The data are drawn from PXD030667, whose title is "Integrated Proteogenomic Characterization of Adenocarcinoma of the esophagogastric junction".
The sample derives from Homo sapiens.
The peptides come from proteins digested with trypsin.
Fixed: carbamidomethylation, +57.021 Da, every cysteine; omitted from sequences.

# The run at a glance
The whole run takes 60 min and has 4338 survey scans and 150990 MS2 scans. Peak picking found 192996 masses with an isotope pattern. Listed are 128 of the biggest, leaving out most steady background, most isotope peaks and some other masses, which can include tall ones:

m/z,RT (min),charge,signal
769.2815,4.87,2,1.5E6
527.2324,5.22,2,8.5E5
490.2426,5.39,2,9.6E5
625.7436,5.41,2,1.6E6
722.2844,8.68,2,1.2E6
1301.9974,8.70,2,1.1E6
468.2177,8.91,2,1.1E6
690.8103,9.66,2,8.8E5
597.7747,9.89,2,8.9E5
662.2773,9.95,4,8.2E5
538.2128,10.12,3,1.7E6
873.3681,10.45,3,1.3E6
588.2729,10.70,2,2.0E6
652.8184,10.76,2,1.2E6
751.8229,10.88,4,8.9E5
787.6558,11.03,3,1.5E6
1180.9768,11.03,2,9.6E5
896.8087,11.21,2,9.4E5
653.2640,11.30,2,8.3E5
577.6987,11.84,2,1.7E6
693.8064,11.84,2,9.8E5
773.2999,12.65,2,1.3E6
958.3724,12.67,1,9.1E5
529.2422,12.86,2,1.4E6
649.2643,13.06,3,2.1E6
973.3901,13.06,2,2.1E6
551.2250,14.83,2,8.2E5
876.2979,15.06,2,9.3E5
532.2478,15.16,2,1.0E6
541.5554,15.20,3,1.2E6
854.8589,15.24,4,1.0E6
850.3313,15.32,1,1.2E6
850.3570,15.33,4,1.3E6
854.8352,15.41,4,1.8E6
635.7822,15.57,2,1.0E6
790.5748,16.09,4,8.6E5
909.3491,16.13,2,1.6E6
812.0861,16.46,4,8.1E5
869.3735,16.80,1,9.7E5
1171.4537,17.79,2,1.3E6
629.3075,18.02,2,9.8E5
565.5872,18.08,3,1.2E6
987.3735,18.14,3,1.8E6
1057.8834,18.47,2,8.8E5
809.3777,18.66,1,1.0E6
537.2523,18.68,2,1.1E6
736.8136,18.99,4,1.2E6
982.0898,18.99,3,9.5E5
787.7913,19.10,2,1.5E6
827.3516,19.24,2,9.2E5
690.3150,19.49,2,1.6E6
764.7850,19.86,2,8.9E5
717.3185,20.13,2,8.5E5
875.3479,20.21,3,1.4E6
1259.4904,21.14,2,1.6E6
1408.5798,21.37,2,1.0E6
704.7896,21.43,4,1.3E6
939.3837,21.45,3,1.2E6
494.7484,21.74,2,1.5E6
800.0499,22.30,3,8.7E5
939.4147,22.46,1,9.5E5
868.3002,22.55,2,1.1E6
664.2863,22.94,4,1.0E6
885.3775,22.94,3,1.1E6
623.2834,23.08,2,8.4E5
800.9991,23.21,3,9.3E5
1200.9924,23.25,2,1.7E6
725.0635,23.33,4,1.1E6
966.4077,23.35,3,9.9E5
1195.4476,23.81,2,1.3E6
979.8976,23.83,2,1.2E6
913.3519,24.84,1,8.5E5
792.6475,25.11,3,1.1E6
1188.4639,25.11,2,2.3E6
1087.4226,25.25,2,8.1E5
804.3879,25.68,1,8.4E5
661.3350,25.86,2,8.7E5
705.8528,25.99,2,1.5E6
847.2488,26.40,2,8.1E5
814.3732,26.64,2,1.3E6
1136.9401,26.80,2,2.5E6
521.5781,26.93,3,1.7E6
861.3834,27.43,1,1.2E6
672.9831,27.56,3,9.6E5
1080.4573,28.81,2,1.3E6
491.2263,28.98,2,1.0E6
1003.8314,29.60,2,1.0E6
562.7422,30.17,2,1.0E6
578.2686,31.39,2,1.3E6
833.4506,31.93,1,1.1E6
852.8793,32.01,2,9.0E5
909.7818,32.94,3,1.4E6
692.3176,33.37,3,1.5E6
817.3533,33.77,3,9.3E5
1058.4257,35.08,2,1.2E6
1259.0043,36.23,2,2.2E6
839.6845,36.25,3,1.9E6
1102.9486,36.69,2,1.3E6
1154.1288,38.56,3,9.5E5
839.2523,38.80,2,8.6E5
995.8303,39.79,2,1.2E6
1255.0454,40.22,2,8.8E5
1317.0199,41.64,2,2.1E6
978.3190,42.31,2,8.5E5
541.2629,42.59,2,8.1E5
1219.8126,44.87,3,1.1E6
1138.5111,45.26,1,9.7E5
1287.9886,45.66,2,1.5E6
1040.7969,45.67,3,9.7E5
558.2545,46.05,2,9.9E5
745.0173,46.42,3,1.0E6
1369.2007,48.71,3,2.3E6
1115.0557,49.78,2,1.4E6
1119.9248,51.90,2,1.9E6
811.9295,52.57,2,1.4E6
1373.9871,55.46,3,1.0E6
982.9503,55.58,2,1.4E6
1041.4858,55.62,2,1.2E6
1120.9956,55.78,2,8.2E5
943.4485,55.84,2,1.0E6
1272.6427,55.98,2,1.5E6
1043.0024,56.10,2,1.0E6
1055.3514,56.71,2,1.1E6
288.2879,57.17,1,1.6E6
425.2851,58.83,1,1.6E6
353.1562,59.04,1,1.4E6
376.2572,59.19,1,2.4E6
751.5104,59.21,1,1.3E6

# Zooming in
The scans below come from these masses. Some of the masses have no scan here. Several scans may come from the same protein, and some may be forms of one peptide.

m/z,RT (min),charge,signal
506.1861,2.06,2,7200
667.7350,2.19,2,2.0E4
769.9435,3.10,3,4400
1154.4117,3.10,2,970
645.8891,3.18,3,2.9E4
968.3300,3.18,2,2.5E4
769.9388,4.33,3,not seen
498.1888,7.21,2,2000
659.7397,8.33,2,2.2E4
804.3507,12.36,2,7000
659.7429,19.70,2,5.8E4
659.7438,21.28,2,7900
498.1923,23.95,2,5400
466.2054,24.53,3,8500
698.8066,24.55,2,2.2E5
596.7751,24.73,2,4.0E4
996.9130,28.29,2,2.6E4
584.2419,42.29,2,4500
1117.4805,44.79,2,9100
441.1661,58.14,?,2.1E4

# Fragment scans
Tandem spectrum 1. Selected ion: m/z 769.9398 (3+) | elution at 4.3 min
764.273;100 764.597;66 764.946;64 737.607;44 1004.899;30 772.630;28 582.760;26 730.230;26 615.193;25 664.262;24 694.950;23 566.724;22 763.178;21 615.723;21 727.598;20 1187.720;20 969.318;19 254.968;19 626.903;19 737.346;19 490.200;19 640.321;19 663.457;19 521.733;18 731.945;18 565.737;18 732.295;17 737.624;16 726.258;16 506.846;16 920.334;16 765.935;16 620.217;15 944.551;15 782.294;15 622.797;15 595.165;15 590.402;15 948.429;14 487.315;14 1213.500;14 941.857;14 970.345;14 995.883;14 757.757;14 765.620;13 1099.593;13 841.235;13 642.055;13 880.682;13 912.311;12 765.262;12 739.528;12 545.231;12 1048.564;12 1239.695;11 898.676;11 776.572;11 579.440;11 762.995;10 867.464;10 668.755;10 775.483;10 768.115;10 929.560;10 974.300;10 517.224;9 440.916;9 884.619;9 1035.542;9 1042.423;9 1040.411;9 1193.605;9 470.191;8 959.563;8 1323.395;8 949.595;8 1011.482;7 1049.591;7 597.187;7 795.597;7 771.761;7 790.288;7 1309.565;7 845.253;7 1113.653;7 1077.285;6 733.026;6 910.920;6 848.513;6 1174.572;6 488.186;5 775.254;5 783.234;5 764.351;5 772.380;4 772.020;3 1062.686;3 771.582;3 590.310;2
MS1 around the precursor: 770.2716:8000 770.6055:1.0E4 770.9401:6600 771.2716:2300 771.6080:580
Peptide call: EDKNGHDGDTHQEDDGEKS[Phospho]D 90%
Protein: TLE family member 5 (TLE5, Q08117)
Peak assignments: 615.193 [y5] | 730.230 [y6 +D] | 845.253 [y7 +D] | 974.300 [y8 +E] | 620.217 [y10²⁺ +HQ] | 732.295 [b13²⁺] | 517.224 [y5-H3PO4] | 597.187 [y5-H2O] | 470.191 [b4-NH3] | 664.262 [b6-NH3] | 995.883 [b18-NH3²⁺] | 764.273 [parent-NH3³⁺]

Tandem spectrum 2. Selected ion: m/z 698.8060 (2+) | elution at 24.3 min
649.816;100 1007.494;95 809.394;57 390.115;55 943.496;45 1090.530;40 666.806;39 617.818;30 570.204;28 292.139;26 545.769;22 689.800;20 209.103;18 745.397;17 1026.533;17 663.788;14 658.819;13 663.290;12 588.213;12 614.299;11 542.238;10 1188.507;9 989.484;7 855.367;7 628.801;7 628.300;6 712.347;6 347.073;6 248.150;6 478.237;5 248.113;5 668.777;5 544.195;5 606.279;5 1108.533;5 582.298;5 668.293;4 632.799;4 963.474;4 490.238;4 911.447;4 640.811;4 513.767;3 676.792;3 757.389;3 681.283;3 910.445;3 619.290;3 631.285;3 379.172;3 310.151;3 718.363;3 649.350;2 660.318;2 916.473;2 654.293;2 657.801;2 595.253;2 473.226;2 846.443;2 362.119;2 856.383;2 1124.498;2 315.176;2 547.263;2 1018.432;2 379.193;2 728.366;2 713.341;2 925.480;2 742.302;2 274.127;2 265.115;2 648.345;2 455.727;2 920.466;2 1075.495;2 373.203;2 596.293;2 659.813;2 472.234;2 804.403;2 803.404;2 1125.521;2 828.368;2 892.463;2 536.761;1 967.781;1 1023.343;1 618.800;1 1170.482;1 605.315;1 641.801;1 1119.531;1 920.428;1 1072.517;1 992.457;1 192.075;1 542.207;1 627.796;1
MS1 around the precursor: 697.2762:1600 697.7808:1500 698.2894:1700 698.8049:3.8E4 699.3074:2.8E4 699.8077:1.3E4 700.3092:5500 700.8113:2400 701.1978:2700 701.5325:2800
Peptide call: AHT[Phospho]PTPGIYM[Oxidation]GR 99%
Protein: Transformer-2 protein homolog alpha (TRA2A, Q13595)
Peak assignments: 379.172 [y3 +M[Oxidation]GR] | 542.238 [y4 +Y] | 712.347 [y6 +GI] | 809.394 [y7 +P] | 910.445 [y8 +T] | 455.727 [y8²⁺] | 1007.494 [y9 +P] | 1188.507 [y10 +T[Phospho]] | 663.290 [y11²⁺ +H] | 209.103 [b2 +AH] | 390.115 [b3 +T[Phospho]] | 588.213 [b5 +PT] | 742.302 [b7 +PG] | 855.367 [b8 +I] | 1018.432 [b9 +Y] | 315.176 [y3-CH4SO] | 478.237 [y4-CH4SO] | 648.345 [y6-CH4SO] | 745.397 [y7-CH4SO] | 846.443 [y8-CH4SO] | 943.496 [y9-CH4SO] | 989.484 [y9-H2O] | 1090.530 [y10-H3PO4] | 1170.482 [y10-H2O] | 545.769 [y10-H3PO4²⁺] | 614.299 [y11-H3PO4²⁺] | 631.285 [y11-CH4SO²⁺] | 654.293 [y11-H2O²⁺] | 292.139 [b3-H3PO4] | 490.238 [b5-H3PO4] | 570.204 [b5-H2O] | 757.389 [b8-H3PO4] | 920.466 [b9-H3PO4] | 1124.498 [b11-H3PO4] | 362.119 [a3] | 649.816 [parent-H3PO4²⁺] | 666.806 [parent-CH4SO²⁺] | 689.800 [parent-H2O²⁺] | 663.788 [y11²⁺ 13C]

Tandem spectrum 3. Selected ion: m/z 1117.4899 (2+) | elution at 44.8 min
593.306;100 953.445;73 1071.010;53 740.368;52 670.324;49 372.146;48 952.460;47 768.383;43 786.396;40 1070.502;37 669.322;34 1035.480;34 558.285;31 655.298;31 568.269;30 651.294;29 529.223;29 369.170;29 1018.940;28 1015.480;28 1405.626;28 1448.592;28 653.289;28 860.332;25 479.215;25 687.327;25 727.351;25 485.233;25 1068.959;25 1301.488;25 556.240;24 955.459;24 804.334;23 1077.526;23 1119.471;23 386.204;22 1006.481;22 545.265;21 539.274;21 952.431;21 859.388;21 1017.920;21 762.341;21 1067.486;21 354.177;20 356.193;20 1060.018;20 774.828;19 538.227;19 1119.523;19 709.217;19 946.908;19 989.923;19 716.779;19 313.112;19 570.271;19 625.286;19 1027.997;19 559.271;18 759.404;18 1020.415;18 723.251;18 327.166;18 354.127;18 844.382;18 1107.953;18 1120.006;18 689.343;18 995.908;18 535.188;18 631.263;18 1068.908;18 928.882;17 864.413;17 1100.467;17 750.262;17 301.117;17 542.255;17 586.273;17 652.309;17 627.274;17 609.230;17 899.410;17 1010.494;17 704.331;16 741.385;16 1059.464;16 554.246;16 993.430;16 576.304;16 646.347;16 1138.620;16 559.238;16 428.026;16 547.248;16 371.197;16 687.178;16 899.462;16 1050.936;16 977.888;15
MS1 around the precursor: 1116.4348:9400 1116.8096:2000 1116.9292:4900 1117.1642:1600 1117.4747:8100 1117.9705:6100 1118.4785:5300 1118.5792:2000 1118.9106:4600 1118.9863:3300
Peptide call: IGGDAATTVNNST[Phospho]PDFGFGGQK 70%; else IGGDAATTVNNS[Phospho]TPDFGFGGQK 15%
The fragments leave the site open.
Protein: Far upstream element-binding protein 2 (KHSRP, Q92945)
Peak assignments for the first candidate: 593.306 [y6] | 740.368 [y7 +F] | 952.460 [y9 +PD] | 1448.592 [y13] | 485.233 [b6] | 586.273 [b7 +T] | 687.327 [b8 +T] | 786.396 [b9 +V] | 1035.480 [y10-H3PO4] | 568.269 [b7-H2O] | 669.322 [b8-H2O] | 768.383 [b9-H2O] | 558.285 [a7]

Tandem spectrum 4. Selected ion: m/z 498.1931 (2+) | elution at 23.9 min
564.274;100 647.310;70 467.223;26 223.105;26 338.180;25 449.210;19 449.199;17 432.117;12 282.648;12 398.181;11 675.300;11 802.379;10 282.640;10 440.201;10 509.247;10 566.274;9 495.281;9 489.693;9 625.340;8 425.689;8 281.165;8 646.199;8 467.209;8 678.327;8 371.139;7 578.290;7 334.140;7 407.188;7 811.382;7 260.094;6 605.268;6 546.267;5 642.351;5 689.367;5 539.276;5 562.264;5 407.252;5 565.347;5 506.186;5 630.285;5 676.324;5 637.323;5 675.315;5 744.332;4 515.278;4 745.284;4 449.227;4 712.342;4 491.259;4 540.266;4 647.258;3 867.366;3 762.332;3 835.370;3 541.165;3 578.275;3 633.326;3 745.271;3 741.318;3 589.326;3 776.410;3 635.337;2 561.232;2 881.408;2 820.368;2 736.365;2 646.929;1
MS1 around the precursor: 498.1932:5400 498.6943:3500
Peptide call: SYT[Phospho]PEYR 98%
Protein: Transformer-2 protein homolog alpha (TRA2A, Q13595)
Peak assignments: 338.180 [y2 +YR] | 467.223 [y3 +E] | 564.274 [y4 +P] | 282.640 [y4²⁺] | 745.284 [y5 +T[Phospho]] | 432.117 [b3 +SYT[Phospho]] | 546.267 [y4-H2O] | 647.310 [y5-H3PO4] | 334.140 [b3-H3PO4] | 223.105 [a2] | 449.210 [parent-H3PO4²⁺]

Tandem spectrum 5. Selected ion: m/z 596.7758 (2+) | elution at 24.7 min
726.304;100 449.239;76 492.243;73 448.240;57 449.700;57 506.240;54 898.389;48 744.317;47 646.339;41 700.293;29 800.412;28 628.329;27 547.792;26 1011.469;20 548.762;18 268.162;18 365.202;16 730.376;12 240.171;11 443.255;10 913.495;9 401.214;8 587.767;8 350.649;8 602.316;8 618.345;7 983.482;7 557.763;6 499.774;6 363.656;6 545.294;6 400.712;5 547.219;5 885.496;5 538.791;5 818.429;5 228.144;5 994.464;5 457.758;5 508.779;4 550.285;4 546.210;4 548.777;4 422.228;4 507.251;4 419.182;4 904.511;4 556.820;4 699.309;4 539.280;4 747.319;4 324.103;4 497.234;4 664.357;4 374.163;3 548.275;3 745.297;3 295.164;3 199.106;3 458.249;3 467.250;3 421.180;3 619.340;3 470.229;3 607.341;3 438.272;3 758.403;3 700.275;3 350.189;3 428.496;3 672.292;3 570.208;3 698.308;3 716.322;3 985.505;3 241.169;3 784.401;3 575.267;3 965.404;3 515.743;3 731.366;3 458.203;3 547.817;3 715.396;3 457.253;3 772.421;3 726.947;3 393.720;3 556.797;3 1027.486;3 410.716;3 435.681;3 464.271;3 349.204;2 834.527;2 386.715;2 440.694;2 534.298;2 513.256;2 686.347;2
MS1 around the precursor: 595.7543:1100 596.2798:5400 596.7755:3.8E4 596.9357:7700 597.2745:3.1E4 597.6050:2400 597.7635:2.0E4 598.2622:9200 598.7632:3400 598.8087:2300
Peptide call: RAHT[Phospho]PTPGIY 99%
Protein: Transformer-2 protein homolog alpha (TRA2A, Q13595)
Peak assignments: 295.164 [y2 +IY] | 449.239 [y4 +PG] | 550.285 [y5 +T] | 965.404 [y8 +HT[Phospho]P] | 228.144 [b2 +RA] | 365.202 [b3 +H] | 546.210 [b4 +T[Phospho]] | 744.317 [b6 +PT] | 421.180 [b7²⁺ +P] | 898.389 [b8 +G] | 449.700 [b8²⁺] | 1011.469 [b9 +I] | 506.240 [b9²⁺] | 730.376 [y7-H3PO4] | 448.240 [b4-H3PO4] | 545.294 [b5-H3PO4] | 646.339 [b6-H3PO4] | 726.304 [b6-H2O] | 363.656 [b6-H2O²⁺] | 800.412 [b8-H3PO4] | 400.712 [b8-H3PO4²⁺] | 440.694 [b8-H2O²⁺] | 913.495 [b9-H3PO4] | 457.253 [b9-H3PO4²⁺] | 497.234 [b9-H2O²⁺] | 716.322 [a6] | 983.482 [a9] | 547.792 [parent-H3PO4²⁺] | 587.767 [parent-H2O²⁺] | 199.106 [PT internal] | 268.162 [PGI internal]

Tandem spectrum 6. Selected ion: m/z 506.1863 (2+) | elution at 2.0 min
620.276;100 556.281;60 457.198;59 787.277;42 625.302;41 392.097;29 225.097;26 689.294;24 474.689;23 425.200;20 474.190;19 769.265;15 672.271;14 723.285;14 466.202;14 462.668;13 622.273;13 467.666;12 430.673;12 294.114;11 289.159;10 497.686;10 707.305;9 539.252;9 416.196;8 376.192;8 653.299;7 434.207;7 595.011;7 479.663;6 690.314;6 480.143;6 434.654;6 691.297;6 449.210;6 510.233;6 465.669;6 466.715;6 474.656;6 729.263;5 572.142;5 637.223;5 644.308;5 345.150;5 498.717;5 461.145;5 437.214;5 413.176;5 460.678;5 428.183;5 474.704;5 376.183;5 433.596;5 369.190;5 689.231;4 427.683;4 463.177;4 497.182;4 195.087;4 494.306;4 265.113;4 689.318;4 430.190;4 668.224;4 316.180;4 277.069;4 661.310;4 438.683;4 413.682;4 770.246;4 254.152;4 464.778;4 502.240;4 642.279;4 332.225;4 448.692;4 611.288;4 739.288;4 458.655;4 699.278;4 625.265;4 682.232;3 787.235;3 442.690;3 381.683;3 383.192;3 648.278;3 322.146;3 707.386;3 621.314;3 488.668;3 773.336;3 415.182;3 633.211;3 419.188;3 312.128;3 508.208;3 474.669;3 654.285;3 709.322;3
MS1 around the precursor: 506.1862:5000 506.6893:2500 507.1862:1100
Peptide call: SHS[Phospho]PM[Oxidation]SNR 99%
Protein: Transformer-2 protein homolog alpha (TRA2A, Q13595)
Peak assignments: 289.159 [y2 +NR] | 376.192 [y3 +S] | 620.276 [y5 +PM[Oxidation]] | 787.277 [y6 +S[Phospho]] | 462.668 [y7²⁺ +H] | 225.097 [b2 +SH] | 392.097 [b3 +S[Phospho]] | 556.281 [y5-CH4SO] | 689.294 [y6-H3PO4] | 769.265 [y6-H2O] | 770.246 [y6-NH3] | 345.150 [y6-H3PO4²⁺] | 413.682 [y7-H3PO4²⁺] | 430.673 [y7-CH4SO²⁺] | 294.114 [b3-H3PO4] | 739.288 [b7-H3PO4] | 457.198 [parent-H3PO4²⁺] | 474.190 [parent-CH4SO²⁺] | 497.182 [parent-H2O²⁺] | 474.689 [parent-CH4SO²⁺ 13C]

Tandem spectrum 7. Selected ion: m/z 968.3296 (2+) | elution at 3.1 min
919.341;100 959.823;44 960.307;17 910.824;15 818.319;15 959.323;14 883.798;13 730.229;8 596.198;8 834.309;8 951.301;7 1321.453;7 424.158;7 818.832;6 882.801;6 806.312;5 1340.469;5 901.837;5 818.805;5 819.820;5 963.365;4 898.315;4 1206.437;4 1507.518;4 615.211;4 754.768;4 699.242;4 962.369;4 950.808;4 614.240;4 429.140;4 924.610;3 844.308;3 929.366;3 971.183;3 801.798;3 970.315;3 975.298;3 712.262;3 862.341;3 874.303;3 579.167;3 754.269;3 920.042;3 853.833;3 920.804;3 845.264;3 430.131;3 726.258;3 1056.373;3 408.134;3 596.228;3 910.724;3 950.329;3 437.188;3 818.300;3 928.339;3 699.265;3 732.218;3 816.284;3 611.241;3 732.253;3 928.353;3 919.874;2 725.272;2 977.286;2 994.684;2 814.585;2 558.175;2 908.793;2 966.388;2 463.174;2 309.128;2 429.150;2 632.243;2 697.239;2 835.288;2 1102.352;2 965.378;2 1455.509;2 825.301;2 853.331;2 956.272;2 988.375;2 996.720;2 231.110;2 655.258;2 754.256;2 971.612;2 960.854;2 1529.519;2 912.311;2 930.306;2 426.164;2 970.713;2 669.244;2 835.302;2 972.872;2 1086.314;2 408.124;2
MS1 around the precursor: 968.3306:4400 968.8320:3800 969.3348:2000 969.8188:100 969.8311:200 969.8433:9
Peptide call: NGHDGDTHQEDDGEKS[Phospho]D 99%
Protein: TLE family member 5 (TLE5, Q08117)
Peak assignments: 429.140 [y3 +KS[Phospho]D] | 558.175 [y4 +E] | 615.211 [y5 +G] | 730.229 [y6 +D] | 845.264 [y7 +D] | 1102.352 [y9 +QE] | 1340.469 [y11 +TH] | 1455.509 [y12 +D] | 882.801 [y15²⁺ +HDG] | 309.128 [b3 +NGH] | 424.158 [b4 +D] | 596.198 [b6 +GD] | 834.309 [b8 +TH] | 962.369 [b9 +Q] | 1206.437 [b11 +ED] | 1321.453 [b12 +D] | 1507.518 [b14 +GE] | 754.269 [b14²⁺] | 818.319 [b15²⁺ +K] | 632.243 [y6-H3PO4] | 956.272 [y8-H2O] | 874.303 [y15-NH3²⁺] | 862.341 [y16-H3PO4²⁺] | 463.174 [b5-H2O] | 806.312 [a8] | 919.341 [parent-H3PO4²⁺] | 959.323 [parent-H2O²⁺] | 959.823 [parent-NH3²⁺] | 754.768 [b14²⁺ 13C] | 963.365 [b9 13C]

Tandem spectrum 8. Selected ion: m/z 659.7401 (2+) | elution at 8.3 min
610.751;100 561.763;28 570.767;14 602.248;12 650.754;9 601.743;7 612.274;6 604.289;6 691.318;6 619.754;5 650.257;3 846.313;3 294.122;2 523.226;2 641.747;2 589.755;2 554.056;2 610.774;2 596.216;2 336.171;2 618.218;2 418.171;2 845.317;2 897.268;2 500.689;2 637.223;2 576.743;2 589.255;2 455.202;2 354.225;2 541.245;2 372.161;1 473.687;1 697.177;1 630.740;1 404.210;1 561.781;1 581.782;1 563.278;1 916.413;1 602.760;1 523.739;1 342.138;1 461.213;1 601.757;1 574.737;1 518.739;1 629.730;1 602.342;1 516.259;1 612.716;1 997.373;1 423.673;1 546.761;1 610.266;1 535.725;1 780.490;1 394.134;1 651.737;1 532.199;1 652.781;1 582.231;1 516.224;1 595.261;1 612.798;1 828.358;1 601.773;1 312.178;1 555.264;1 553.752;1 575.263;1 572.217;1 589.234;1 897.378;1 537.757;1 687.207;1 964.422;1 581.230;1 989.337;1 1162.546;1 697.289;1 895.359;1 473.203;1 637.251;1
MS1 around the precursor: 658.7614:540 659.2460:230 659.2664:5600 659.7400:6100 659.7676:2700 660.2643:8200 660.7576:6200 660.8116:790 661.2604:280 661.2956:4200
Peptide call: S[Phospho]RS[Phospho]HSPMSNR 80%; else S[Phospho]RSHS[Phospho]PMSNR 5%
The fragments leave the site open.
Protein: Transformer-2 protein homolog alpha (TRA2A, Q13595)
Peak assignments for the first candidate: 604.289 [y5] | 691.318 [y6 +S] | 697.177 [b5-H2O] | 845.317 [b7-H3PO4] | 610.751 [parent-H3PO4²⁺]

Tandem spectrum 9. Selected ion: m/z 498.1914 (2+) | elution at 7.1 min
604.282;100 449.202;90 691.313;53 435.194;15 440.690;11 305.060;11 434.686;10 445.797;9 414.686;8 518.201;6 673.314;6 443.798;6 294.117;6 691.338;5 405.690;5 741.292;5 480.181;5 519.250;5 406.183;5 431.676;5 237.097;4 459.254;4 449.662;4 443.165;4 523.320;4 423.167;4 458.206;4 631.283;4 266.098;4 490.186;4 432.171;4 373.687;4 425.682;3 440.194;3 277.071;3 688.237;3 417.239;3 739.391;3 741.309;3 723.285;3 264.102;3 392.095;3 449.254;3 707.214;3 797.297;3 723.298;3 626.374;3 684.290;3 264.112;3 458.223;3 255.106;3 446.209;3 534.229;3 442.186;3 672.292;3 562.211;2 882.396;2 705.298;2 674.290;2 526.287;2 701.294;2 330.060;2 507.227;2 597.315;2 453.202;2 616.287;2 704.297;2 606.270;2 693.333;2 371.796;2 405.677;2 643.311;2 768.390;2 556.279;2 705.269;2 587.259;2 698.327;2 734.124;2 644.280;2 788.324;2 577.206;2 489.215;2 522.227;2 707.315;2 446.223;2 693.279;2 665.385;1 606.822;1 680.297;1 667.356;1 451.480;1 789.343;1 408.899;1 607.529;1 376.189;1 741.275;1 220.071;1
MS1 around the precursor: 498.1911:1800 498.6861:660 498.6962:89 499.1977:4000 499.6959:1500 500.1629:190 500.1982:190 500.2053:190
Compared with scan 6, this peptide measures about 15.99 Da lighter. Shared peaks include scan 6's b3 and y3. Shifted by that mass: that scan's y5 to 604.282.
Peptide call: S[Phospho]HSPMSNR 99%
Protein: Transformer-2 protein homolog alpha (TRA2A, Q13595)
Peak assignments: 376.189 [y3 +SNR] | 507.227 [y4 +M] | 604.282 [y5 +P] | 691.313 [y6 +S] | 414.686 [y7²⁺ +H] | 305.060 [b2 +S[Phospho]H] | 392.095 [b3 +S] | 707.214 [b6 +PMS] | 489.215 [y4-H2O] | 587.259 [y5-NH3] | 673.314 [y6-H2O] | 674.290 [y6-NH3] | 405.690 [y7-H2O²⁺] | 406.183 [y7-NH3²⁺] | 294.117 [b3-H3PO4] | 723.285 [b7-H3PO4] | 277.071 [a2] | 449.202 [parent-H3PO4²⁺]

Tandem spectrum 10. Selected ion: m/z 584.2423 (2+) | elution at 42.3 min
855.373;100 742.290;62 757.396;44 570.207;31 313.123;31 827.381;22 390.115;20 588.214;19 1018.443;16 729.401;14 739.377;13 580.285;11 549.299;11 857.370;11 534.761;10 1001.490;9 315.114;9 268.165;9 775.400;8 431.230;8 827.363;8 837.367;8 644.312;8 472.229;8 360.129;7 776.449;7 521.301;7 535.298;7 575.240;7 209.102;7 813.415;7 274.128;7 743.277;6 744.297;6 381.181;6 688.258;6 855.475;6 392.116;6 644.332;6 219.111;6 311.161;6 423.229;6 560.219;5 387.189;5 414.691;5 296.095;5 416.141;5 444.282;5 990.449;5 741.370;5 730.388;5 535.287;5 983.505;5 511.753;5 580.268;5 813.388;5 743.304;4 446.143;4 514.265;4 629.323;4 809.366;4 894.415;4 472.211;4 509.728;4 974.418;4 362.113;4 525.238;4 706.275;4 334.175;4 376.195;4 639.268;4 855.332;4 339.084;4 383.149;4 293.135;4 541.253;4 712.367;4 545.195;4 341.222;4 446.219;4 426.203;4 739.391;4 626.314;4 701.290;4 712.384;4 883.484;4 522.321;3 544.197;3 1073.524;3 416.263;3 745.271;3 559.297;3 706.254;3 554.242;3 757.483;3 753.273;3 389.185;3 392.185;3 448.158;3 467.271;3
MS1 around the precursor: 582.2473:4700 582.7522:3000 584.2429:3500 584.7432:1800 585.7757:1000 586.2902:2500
Compared with scan 2, the neutral mass is about 229.13 Da lighter. Shared peaks include scan 2's b2, b3, b5, b7, b8 and b9.
Peptide call: AHT[Phospho]PTPGIYM 98%
Protein: Transformer-2 protein homolog alpha (TRA2A, Q13595)
Peak assignments: 313.123 [y2 +YM] | 426.203 [y3 +I] | 580.285 [y5 +PG] | 209.102 [b2 +AH] | 390.115 [b3 +T[Phospho]] | 588.214 [b5 +PT] | 742.290 [b7 +PG] | 855.373 [b8 +I] | 1018.443 [b9 +Y] | 509.728 [b9²⁺] | 570.207 [b5-H2O] | 644.312 [b7-H3PO4] | 757.396 [b8-H3PO4] | 837.367 [b8-H2O] | 560.219 [a5] | 827.381 [a8] | 575.240 [parent-H2O²⁺] | 268.165 [PGI internal] | 334.175 [GIY internal] | 431.230 [PGIY internal] | 629.323 [PTPGIY internal]

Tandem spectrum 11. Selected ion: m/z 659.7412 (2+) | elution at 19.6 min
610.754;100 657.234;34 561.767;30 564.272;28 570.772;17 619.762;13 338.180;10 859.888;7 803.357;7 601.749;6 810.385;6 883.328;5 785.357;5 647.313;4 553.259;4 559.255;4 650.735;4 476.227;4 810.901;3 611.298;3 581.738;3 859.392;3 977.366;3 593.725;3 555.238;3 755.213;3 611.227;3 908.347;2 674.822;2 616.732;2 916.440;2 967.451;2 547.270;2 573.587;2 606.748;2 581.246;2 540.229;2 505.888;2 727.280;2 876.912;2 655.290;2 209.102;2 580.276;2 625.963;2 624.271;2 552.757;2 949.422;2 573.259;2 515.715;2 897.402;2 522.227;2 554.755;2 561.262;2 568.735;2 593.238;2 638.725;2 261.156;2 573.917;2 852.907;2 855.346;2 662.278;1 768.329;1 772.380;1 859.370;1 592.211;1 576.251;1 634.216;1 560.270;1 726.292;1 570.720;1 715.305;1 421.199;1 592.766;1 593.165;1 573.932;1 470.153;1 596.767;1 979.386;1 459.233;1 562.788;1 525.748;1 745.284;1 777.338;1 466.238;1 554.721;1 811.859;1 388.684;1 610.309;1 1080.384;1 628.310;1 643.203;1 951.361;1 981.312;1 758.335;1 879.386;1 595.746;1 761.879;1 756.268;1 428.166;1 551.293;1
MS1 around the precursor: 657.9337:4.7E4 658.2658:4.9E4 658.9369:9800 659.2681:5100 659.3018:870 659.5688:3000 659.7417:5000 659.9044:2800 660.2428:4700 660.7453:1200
Relative to scan 4, this peptide measures about 323.10 Da heavier. Recurring here: scan 4's y2, y4 and y5. Moved by the same mass: that scan's b3 to 755.213 (b5 here).
Peptide call: S[Phospho]RSYT[Phospho]PEYR 90%; else SRS[Phospho]YT[Phospho]PEYR 10%
The fragments leave the site open.
Protein: Transformer-2 protein homolog alpha (TRA2A, Q13595)
Peak assignments for the first candidate: 338.180 [y2 +YR] | 564.272 [y4 +PE] | 745.284 [y5 +T[Phospho]] | 908.347 [y6 +Y] | 576.251 [y8²⁺ +RS] | 755.213 [b5] | 981.312 [b7 +PE] | 647.313 [y5-H3PO4] | 727.280 [y5-H2O] | 810.385 [y6-H3PO4] | 897.402 [y7-H3PO4] | 977.366 [y7-H2O] | 476.227 [b4-H3PO4] | 657.234 [b5-H3PO4] | 883.328 [b7-H3PO4] | 610.754 [parent-H3PO4²⁺] | 650.735 [parent-H2O²⁺]

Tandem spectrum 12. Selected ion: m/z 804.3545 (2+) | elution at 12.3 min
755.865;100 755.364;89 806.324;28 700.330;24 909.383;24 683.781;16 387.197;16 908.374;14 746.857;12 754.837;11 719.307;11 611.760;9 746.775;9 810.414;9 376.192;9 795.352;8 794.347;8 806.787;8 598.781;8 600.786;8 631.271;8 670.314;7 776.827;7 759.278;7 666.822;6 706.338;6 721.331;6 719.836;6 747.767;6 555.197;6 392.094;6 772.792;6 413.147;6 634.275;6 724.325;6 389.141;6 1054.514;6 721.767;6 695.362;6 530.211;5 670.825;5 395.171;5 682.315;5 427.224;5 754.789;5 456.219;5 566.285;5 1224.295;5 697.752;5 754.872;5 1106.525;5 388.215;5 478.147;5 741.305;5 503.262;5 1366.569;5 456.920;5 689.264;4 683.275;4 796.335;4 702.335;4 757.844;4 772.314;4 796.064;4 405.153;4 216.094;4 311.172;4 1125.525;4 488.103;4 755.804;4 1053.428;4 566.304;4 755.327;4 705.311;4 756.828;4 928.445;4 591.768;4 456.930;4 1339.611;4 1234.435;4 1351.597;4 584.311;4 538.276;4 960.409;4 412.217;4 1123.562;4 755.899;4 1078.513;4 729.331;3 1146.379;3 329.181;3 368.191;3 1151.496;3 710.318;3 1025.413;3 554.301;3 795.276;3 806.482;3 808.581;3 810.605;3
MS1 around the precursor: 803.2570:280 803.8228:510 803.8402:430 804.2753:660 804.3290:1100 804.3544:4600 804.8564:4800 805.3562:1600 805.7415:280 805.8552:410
Peptide call: VAASGAQDPEKS[Phospho]PDR 99%
Protein: Centrosome and spindle pole-associated protein 1 (CSPP1, Q1MSJ5)
Peak assignments: 387.197 [y3 +PDR] | 908.374 [y7] | 611.760 [y10²⁺ +AQD] | 1366.569 [y12 +SG] | 683.781 [y12²⁺] | 719.307 [y13²⁺ +A] | 754.837 [y14²⁺ +A] | 329.181 [b4] | 700.330 [b8] | 1054.514 [b11 +PEK] | 456.219 [y4-H3PO4] | 584.311 [y5-H3PO4] | 810.414 [y7-H3PO4] | 631.271 [y11-H2O²⁺] | 1339.611 [y13-H3PO4] | 670.314 [y13-H3PO4²⁺] | 311.172 [b4-H2O] | 368.191 [b5-H2O] | 682.315 [b8-H2O] | 909.383 [b10-NH3] | 755.364 [parent-H3PO4²⁺] | 795.352 [parent-H2O²⁺] | 755.865 [parent-H3PO4²⁺ 13C]

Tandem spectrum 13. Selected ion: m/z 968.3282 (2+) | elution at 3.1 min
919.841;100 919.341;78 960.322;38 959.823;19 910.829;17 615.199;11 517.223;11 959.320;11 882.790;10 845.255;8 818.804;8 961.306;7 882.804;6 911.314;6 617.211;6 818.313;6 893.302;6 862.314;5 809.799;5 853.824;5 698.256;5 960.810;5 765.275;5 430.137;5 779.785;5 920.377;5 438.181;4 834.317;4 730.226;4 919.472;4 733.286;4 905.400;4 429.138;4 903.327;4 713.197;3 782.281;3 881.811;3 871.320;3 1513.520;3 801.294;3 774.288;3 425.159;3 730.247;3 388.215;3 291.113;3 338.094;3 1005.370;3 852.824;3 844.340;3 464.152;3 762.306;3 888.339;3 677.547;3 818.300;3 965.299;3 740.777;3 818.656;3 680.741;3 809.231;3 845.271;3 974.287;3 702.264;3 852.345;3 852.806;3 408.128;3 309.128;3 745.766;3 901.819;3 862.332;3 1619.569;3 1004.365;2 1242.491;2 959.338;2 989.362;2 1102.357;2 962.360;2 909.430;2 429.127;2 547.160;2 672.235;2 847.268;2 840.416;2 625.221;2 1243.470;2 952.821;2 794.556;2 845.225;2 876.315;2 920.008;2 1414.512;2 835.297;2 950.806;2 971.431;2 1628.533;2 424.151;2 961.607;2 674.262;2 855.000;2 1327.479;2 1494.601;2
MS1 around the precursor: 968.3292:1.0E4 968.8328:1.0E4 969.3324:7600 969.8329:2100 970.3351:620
The same precursor as scan 7 and at about the same time. Recurring here: scan 7's b9, b15²⁺, y3, y5, y6, y7, y9 and y15²⁺.
Peptide call: NGHDGDTHQEDDGEKS[Phospho]D 99%
Protein: TLE family member 5 (TLE5, Q08117)
Peak assignments: 429.138 [y3 +KS[Phospho]D] | 615.199 [y5 +GE] | 730.226 [y6 +D] | 845.255 [y7 +D] | 974.287 [y8 +E] | 1102.357 [y9 +Q] | 882.804 [y15²⁺] | 911.314 [y16²⁺ +G] | 309.128 [b3 +NGH] | 424.151 [b4 +D] | 834.317 [b8] | 962.360 [b9 +Q] | 818.313 [b15²⁺] | 901.819 [b16²⁺ +S[Phospho]] | 517.223 [y5-H3PO4] | 713.197 [y6-NH3] | 876.315 [y8-H3PO4] | 1004.365 [y9-H3PO4] | 1242.491 [y11-H3PO4] | 1414.512 [y13-H3PO4] | 765.275 [y14-H3PO4²⁺] | 862.332 [y16-H3PO4²⁺] | 464.152 [b5-NH3] | 680.741 [b13-H2O²⁺] | 745.766 [b14-NH3²⁺] | 809.799 [b15-NH3²⁺] | 852.824 [b16-H3PO4²⁺] | 893.302 [b16-NH3²⁺] | 919.341 [parent-H3PO4²⁺] | 959.338 [parent-H2O²⁺] | 959.823 [parent-NH3²⁺] | 919.841 [parent-H3PO4²⁺ 13C] | 960.322 [parent-NH3²⁺ 13C] | 1005.370 [y9-H3PO4 13C]

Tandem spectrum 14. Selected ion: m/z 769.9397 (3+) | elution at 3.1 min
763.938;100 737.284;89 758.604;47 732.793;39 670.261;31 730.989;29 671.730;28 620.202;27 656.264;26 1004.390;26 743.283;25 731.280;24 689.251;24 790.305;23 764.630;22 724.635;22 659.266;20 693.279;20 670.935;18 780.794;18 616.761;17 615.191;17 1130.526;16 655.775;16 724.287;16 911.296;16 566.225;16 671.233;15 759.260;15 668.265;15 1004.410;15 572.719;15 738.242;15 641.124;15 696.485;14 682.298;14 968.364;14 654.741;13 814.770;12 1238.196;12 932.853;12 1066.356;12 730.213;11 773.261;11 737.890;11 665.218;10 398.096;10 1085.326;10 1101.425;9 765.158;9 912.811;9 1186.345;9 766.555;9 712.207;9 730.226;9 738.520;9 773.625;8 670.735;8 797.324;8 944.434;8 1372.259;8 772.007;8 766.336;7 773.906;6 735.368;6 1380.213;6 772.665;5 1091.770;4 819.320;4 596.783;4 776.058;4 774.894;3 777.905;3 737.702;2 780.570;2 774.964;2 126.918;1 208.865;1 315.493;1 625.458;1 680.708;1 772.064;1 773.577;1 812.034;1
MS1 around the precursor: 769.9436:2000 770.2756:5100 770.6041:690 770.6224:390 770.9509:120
Against scan 7, the neutral mass is about 372.15 Da heavier. Shared peaks include scan 7's y6. Moved by the same mass, divided by the ion's charge: scan 7's b6 to 968.364 (b9 here), b15²⁺ to 1004.390 (b18²⁺ here).
Peptide call: EDKNGHDGDTHQEDDGEKS[Phospho]D 90%
Protein: TLE family member 5 (TLE5, Q08117)
Peak assignments: 615.191 [y5] | 730.226 [y6 +D] | 620.202 [y10²⁺] | 670.735 [y11²⁺ +T] | 911.296 [y16²⁺] | 968.364 [b9] | 1004.390 [b18²⁺] | 712.207 [y6-H2O] | 1085.326 [y9-NH3] | 659.266 [b12-NH3²⁺] | 780.794 [b14-H2O²⁺] | 737.284 [parent-H3PO4³⁺] | 763.938 [parent-H2O³⁺]

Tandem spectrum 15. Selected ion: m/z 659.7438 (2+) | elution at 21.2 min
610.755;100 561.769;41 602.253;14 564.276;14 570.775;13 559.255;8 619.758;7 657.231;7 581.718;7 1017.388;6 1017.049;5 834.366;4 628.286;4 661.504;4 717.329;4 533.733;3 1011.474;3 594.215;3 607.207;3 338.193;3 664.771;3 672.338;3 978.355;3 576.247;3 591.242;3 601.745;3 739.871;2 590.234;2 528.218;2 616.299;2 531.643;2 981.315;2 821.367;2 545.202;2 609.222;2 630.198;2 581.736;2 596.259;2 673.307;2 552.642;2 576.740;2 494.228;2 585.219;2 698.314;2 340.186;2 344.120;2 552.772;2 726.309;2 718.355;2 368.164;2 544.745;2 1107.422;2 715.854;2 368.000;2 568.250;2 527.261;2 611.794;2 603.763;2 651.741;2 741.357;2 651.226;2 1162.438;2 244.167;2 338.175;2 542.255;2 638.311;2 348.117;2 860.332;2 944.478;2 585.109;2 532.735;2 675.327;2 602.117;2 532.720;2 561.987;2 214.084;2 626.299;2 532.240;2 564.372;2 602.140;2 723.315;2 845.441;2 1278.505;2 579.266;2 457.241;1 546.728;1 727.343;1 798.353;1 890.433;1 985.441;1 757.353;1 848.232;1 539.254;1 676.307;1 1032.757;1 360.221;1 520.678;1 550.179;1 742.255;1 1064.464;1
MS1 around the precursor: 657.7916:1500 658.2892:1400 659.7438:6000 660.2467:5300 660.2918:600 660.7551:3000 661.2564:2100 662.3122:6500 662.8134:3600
The same precursor as scan 11, but 2 min later. Recurring here: that scan's b7, y4 and y8²⁺.
Peptide call: S[Phospho]RSYT[Phospho]PEYR 70%; else S[Phospho]RS[Phospho]YTPEYR 10%; else S[Phospho]RSY[Phospho]TPEYR 5%
The fragments leave the site open.
Protein: Transformer-2 protein homolog alpha (TRA2A, Q13595)
Peak assignments for the first candidate: 564.276 [y4] | 576.247 [y8²⁺] | 981.315 [b7] | 978.355 [y7-NH3] | 527.261 [y8-H3PO4²⁺] | 657.231 [b5-H3PO4] | 610.755 [parent-H3PO4²⁺] | 651.226 [parent-NH3²⁺]

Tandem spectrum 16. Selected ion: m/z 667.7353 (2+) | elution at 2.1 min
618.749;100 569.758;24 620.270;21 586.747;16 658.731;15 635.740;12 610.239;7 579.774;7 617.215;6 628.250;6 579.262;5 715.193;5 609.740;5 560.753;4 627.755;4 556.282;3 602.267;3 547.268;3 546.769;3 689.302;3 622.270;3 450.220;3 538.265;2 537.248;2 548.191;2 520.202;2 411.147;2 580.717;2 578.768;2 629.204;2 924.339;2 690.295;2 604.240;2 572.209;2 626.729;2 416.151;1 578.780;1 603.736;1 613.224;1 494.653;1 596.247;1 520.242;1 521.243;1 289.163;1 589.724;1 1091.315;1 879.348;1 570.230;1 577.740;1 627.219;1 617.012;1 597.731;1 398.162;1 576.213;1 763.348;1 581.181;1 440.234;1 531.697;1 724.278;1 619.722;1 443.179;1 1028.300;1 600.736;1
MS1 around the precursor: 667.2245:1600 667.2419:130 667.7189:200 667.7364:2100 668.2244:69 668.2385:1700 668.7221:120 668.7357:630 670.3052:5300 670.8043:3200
Against scan 6, this peptide measures about 323.10 Da heavier. The peaks in common include that scan's y2 and y5. Shifted by that mass: that scan's b2 to 548.191 (b4 here), b3 to 715.193 (b5 here).
Peptide call: S[Phospho]RSHS[Phospho]PM[Oxidation]SNR 60%; else SRS[Phospho]HS[Phospho]PM[Oxidation]SNR 40%
The fragments leave the site open.
Protein: Transformer-2 protein homolog alpha (TRA2A, Q13595)
Peak assignments for the first candidate: 289.163 [y2 +NR] | 620.270 [y5 +PM[Oxidation]S] | 924.339 [y7 +HS[Phospho]] | 411.147 [b3 +S[Phospho]RS] | 548.191 [b4 +H] | 715.193 [b5 +S[Phospho]] | 556.282 [y5-CH4SO] | 602.267 [y5-H2O] | 689.302 [y6-H3PO4] | 450.220 [b4-H3PO4] | 617.215 [b5-H3PO4] | 1028.300 [b8-H2O] | 531.697 [b9-H3PO4²⁺] | 520.202 [a4] | 618.749 [parent-H3PO4²⁺] | 635.740 [parent-CH4SO²⁺] | 658.731 [parent-H2O²⁺]

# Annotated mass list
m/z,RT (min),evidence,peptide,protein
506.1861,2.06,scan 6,SHS[Phospho]PM[Oxidation]SNR,TRA2A
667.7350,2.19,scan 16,S[Phospho]RSHS[Phospho]PM[Oxidation]SNR (site uncertain),TRA2A
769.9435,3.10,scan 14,EDKNGHDGDTHQEDDGEKS[Phospho]D,TLE5
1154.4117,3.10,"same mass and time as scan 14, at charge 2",EDKNGHDGDTHQEDDGEKS[Phospho]D,TLE5
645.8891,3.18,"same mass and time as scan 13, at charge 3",NGHDGDTHQEDDGEKS[Phospho]D,TLE5
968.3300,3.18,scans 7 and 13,NGHDGDTHQEDDGEKS[Phospho]D,TLE5
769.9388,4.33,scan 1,EDKNGHDGDTHQEDDGEKS[Phospho]D,TLE5
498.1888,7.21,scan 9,S[Phospho]HSPMSNR,TRA2A
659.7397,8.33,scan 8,S[Phospho]RS[Phospho]HSPMSNR (site uncertain),TRA2A
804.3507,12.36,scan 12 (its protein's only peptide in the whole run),VAASGAQDPEKS[Phospho]PDR,CSPP1 (rests on one peptide)
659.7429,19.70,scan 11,S[Phospho]RSYT[Phospho]PEYR (site uncertain),TRA2A
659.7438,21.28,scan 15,S[Phospho]RSYT[Phospho]PEYR (site uncertain),TRA2A
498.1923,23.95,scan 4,SYT[Phospho]PEYR,TRA2A
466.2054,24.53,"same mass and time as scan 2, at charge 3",AHT[Phospho]PTPGIYM[Oxidation]GR,TRA2A
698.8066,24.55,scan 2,AHT[Phospho]PTPGIYM[Oxidation]GR,TRA2A
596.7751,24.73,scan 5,RAHT[Phospho]PTPGIY,TRA2A
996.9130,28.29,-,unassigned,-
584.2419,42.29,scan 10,AHT[Phospho]PTPGIYM,TRA2A
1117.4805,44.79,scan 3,IGGDAATTVNNST[Phospho]PDFGFGGQK (site uncertain),KHSRP
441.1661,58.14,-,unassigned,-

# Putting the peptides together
- Scans 1, 7, 13 and 14: 2 peptides of TLE family member 5 (TLE5, Q08117). These scans cover residues 178-197 of its 197 residues.
- Scans 2, 4, 5, 6, 8, 9, 10, 11, 15 and 16: 7 peptides of Transformer-2 protein homolog alpha (TRA2A, Q13595). These scans cover residues 84-92, 96-105 and 199-211 of its 282 residues.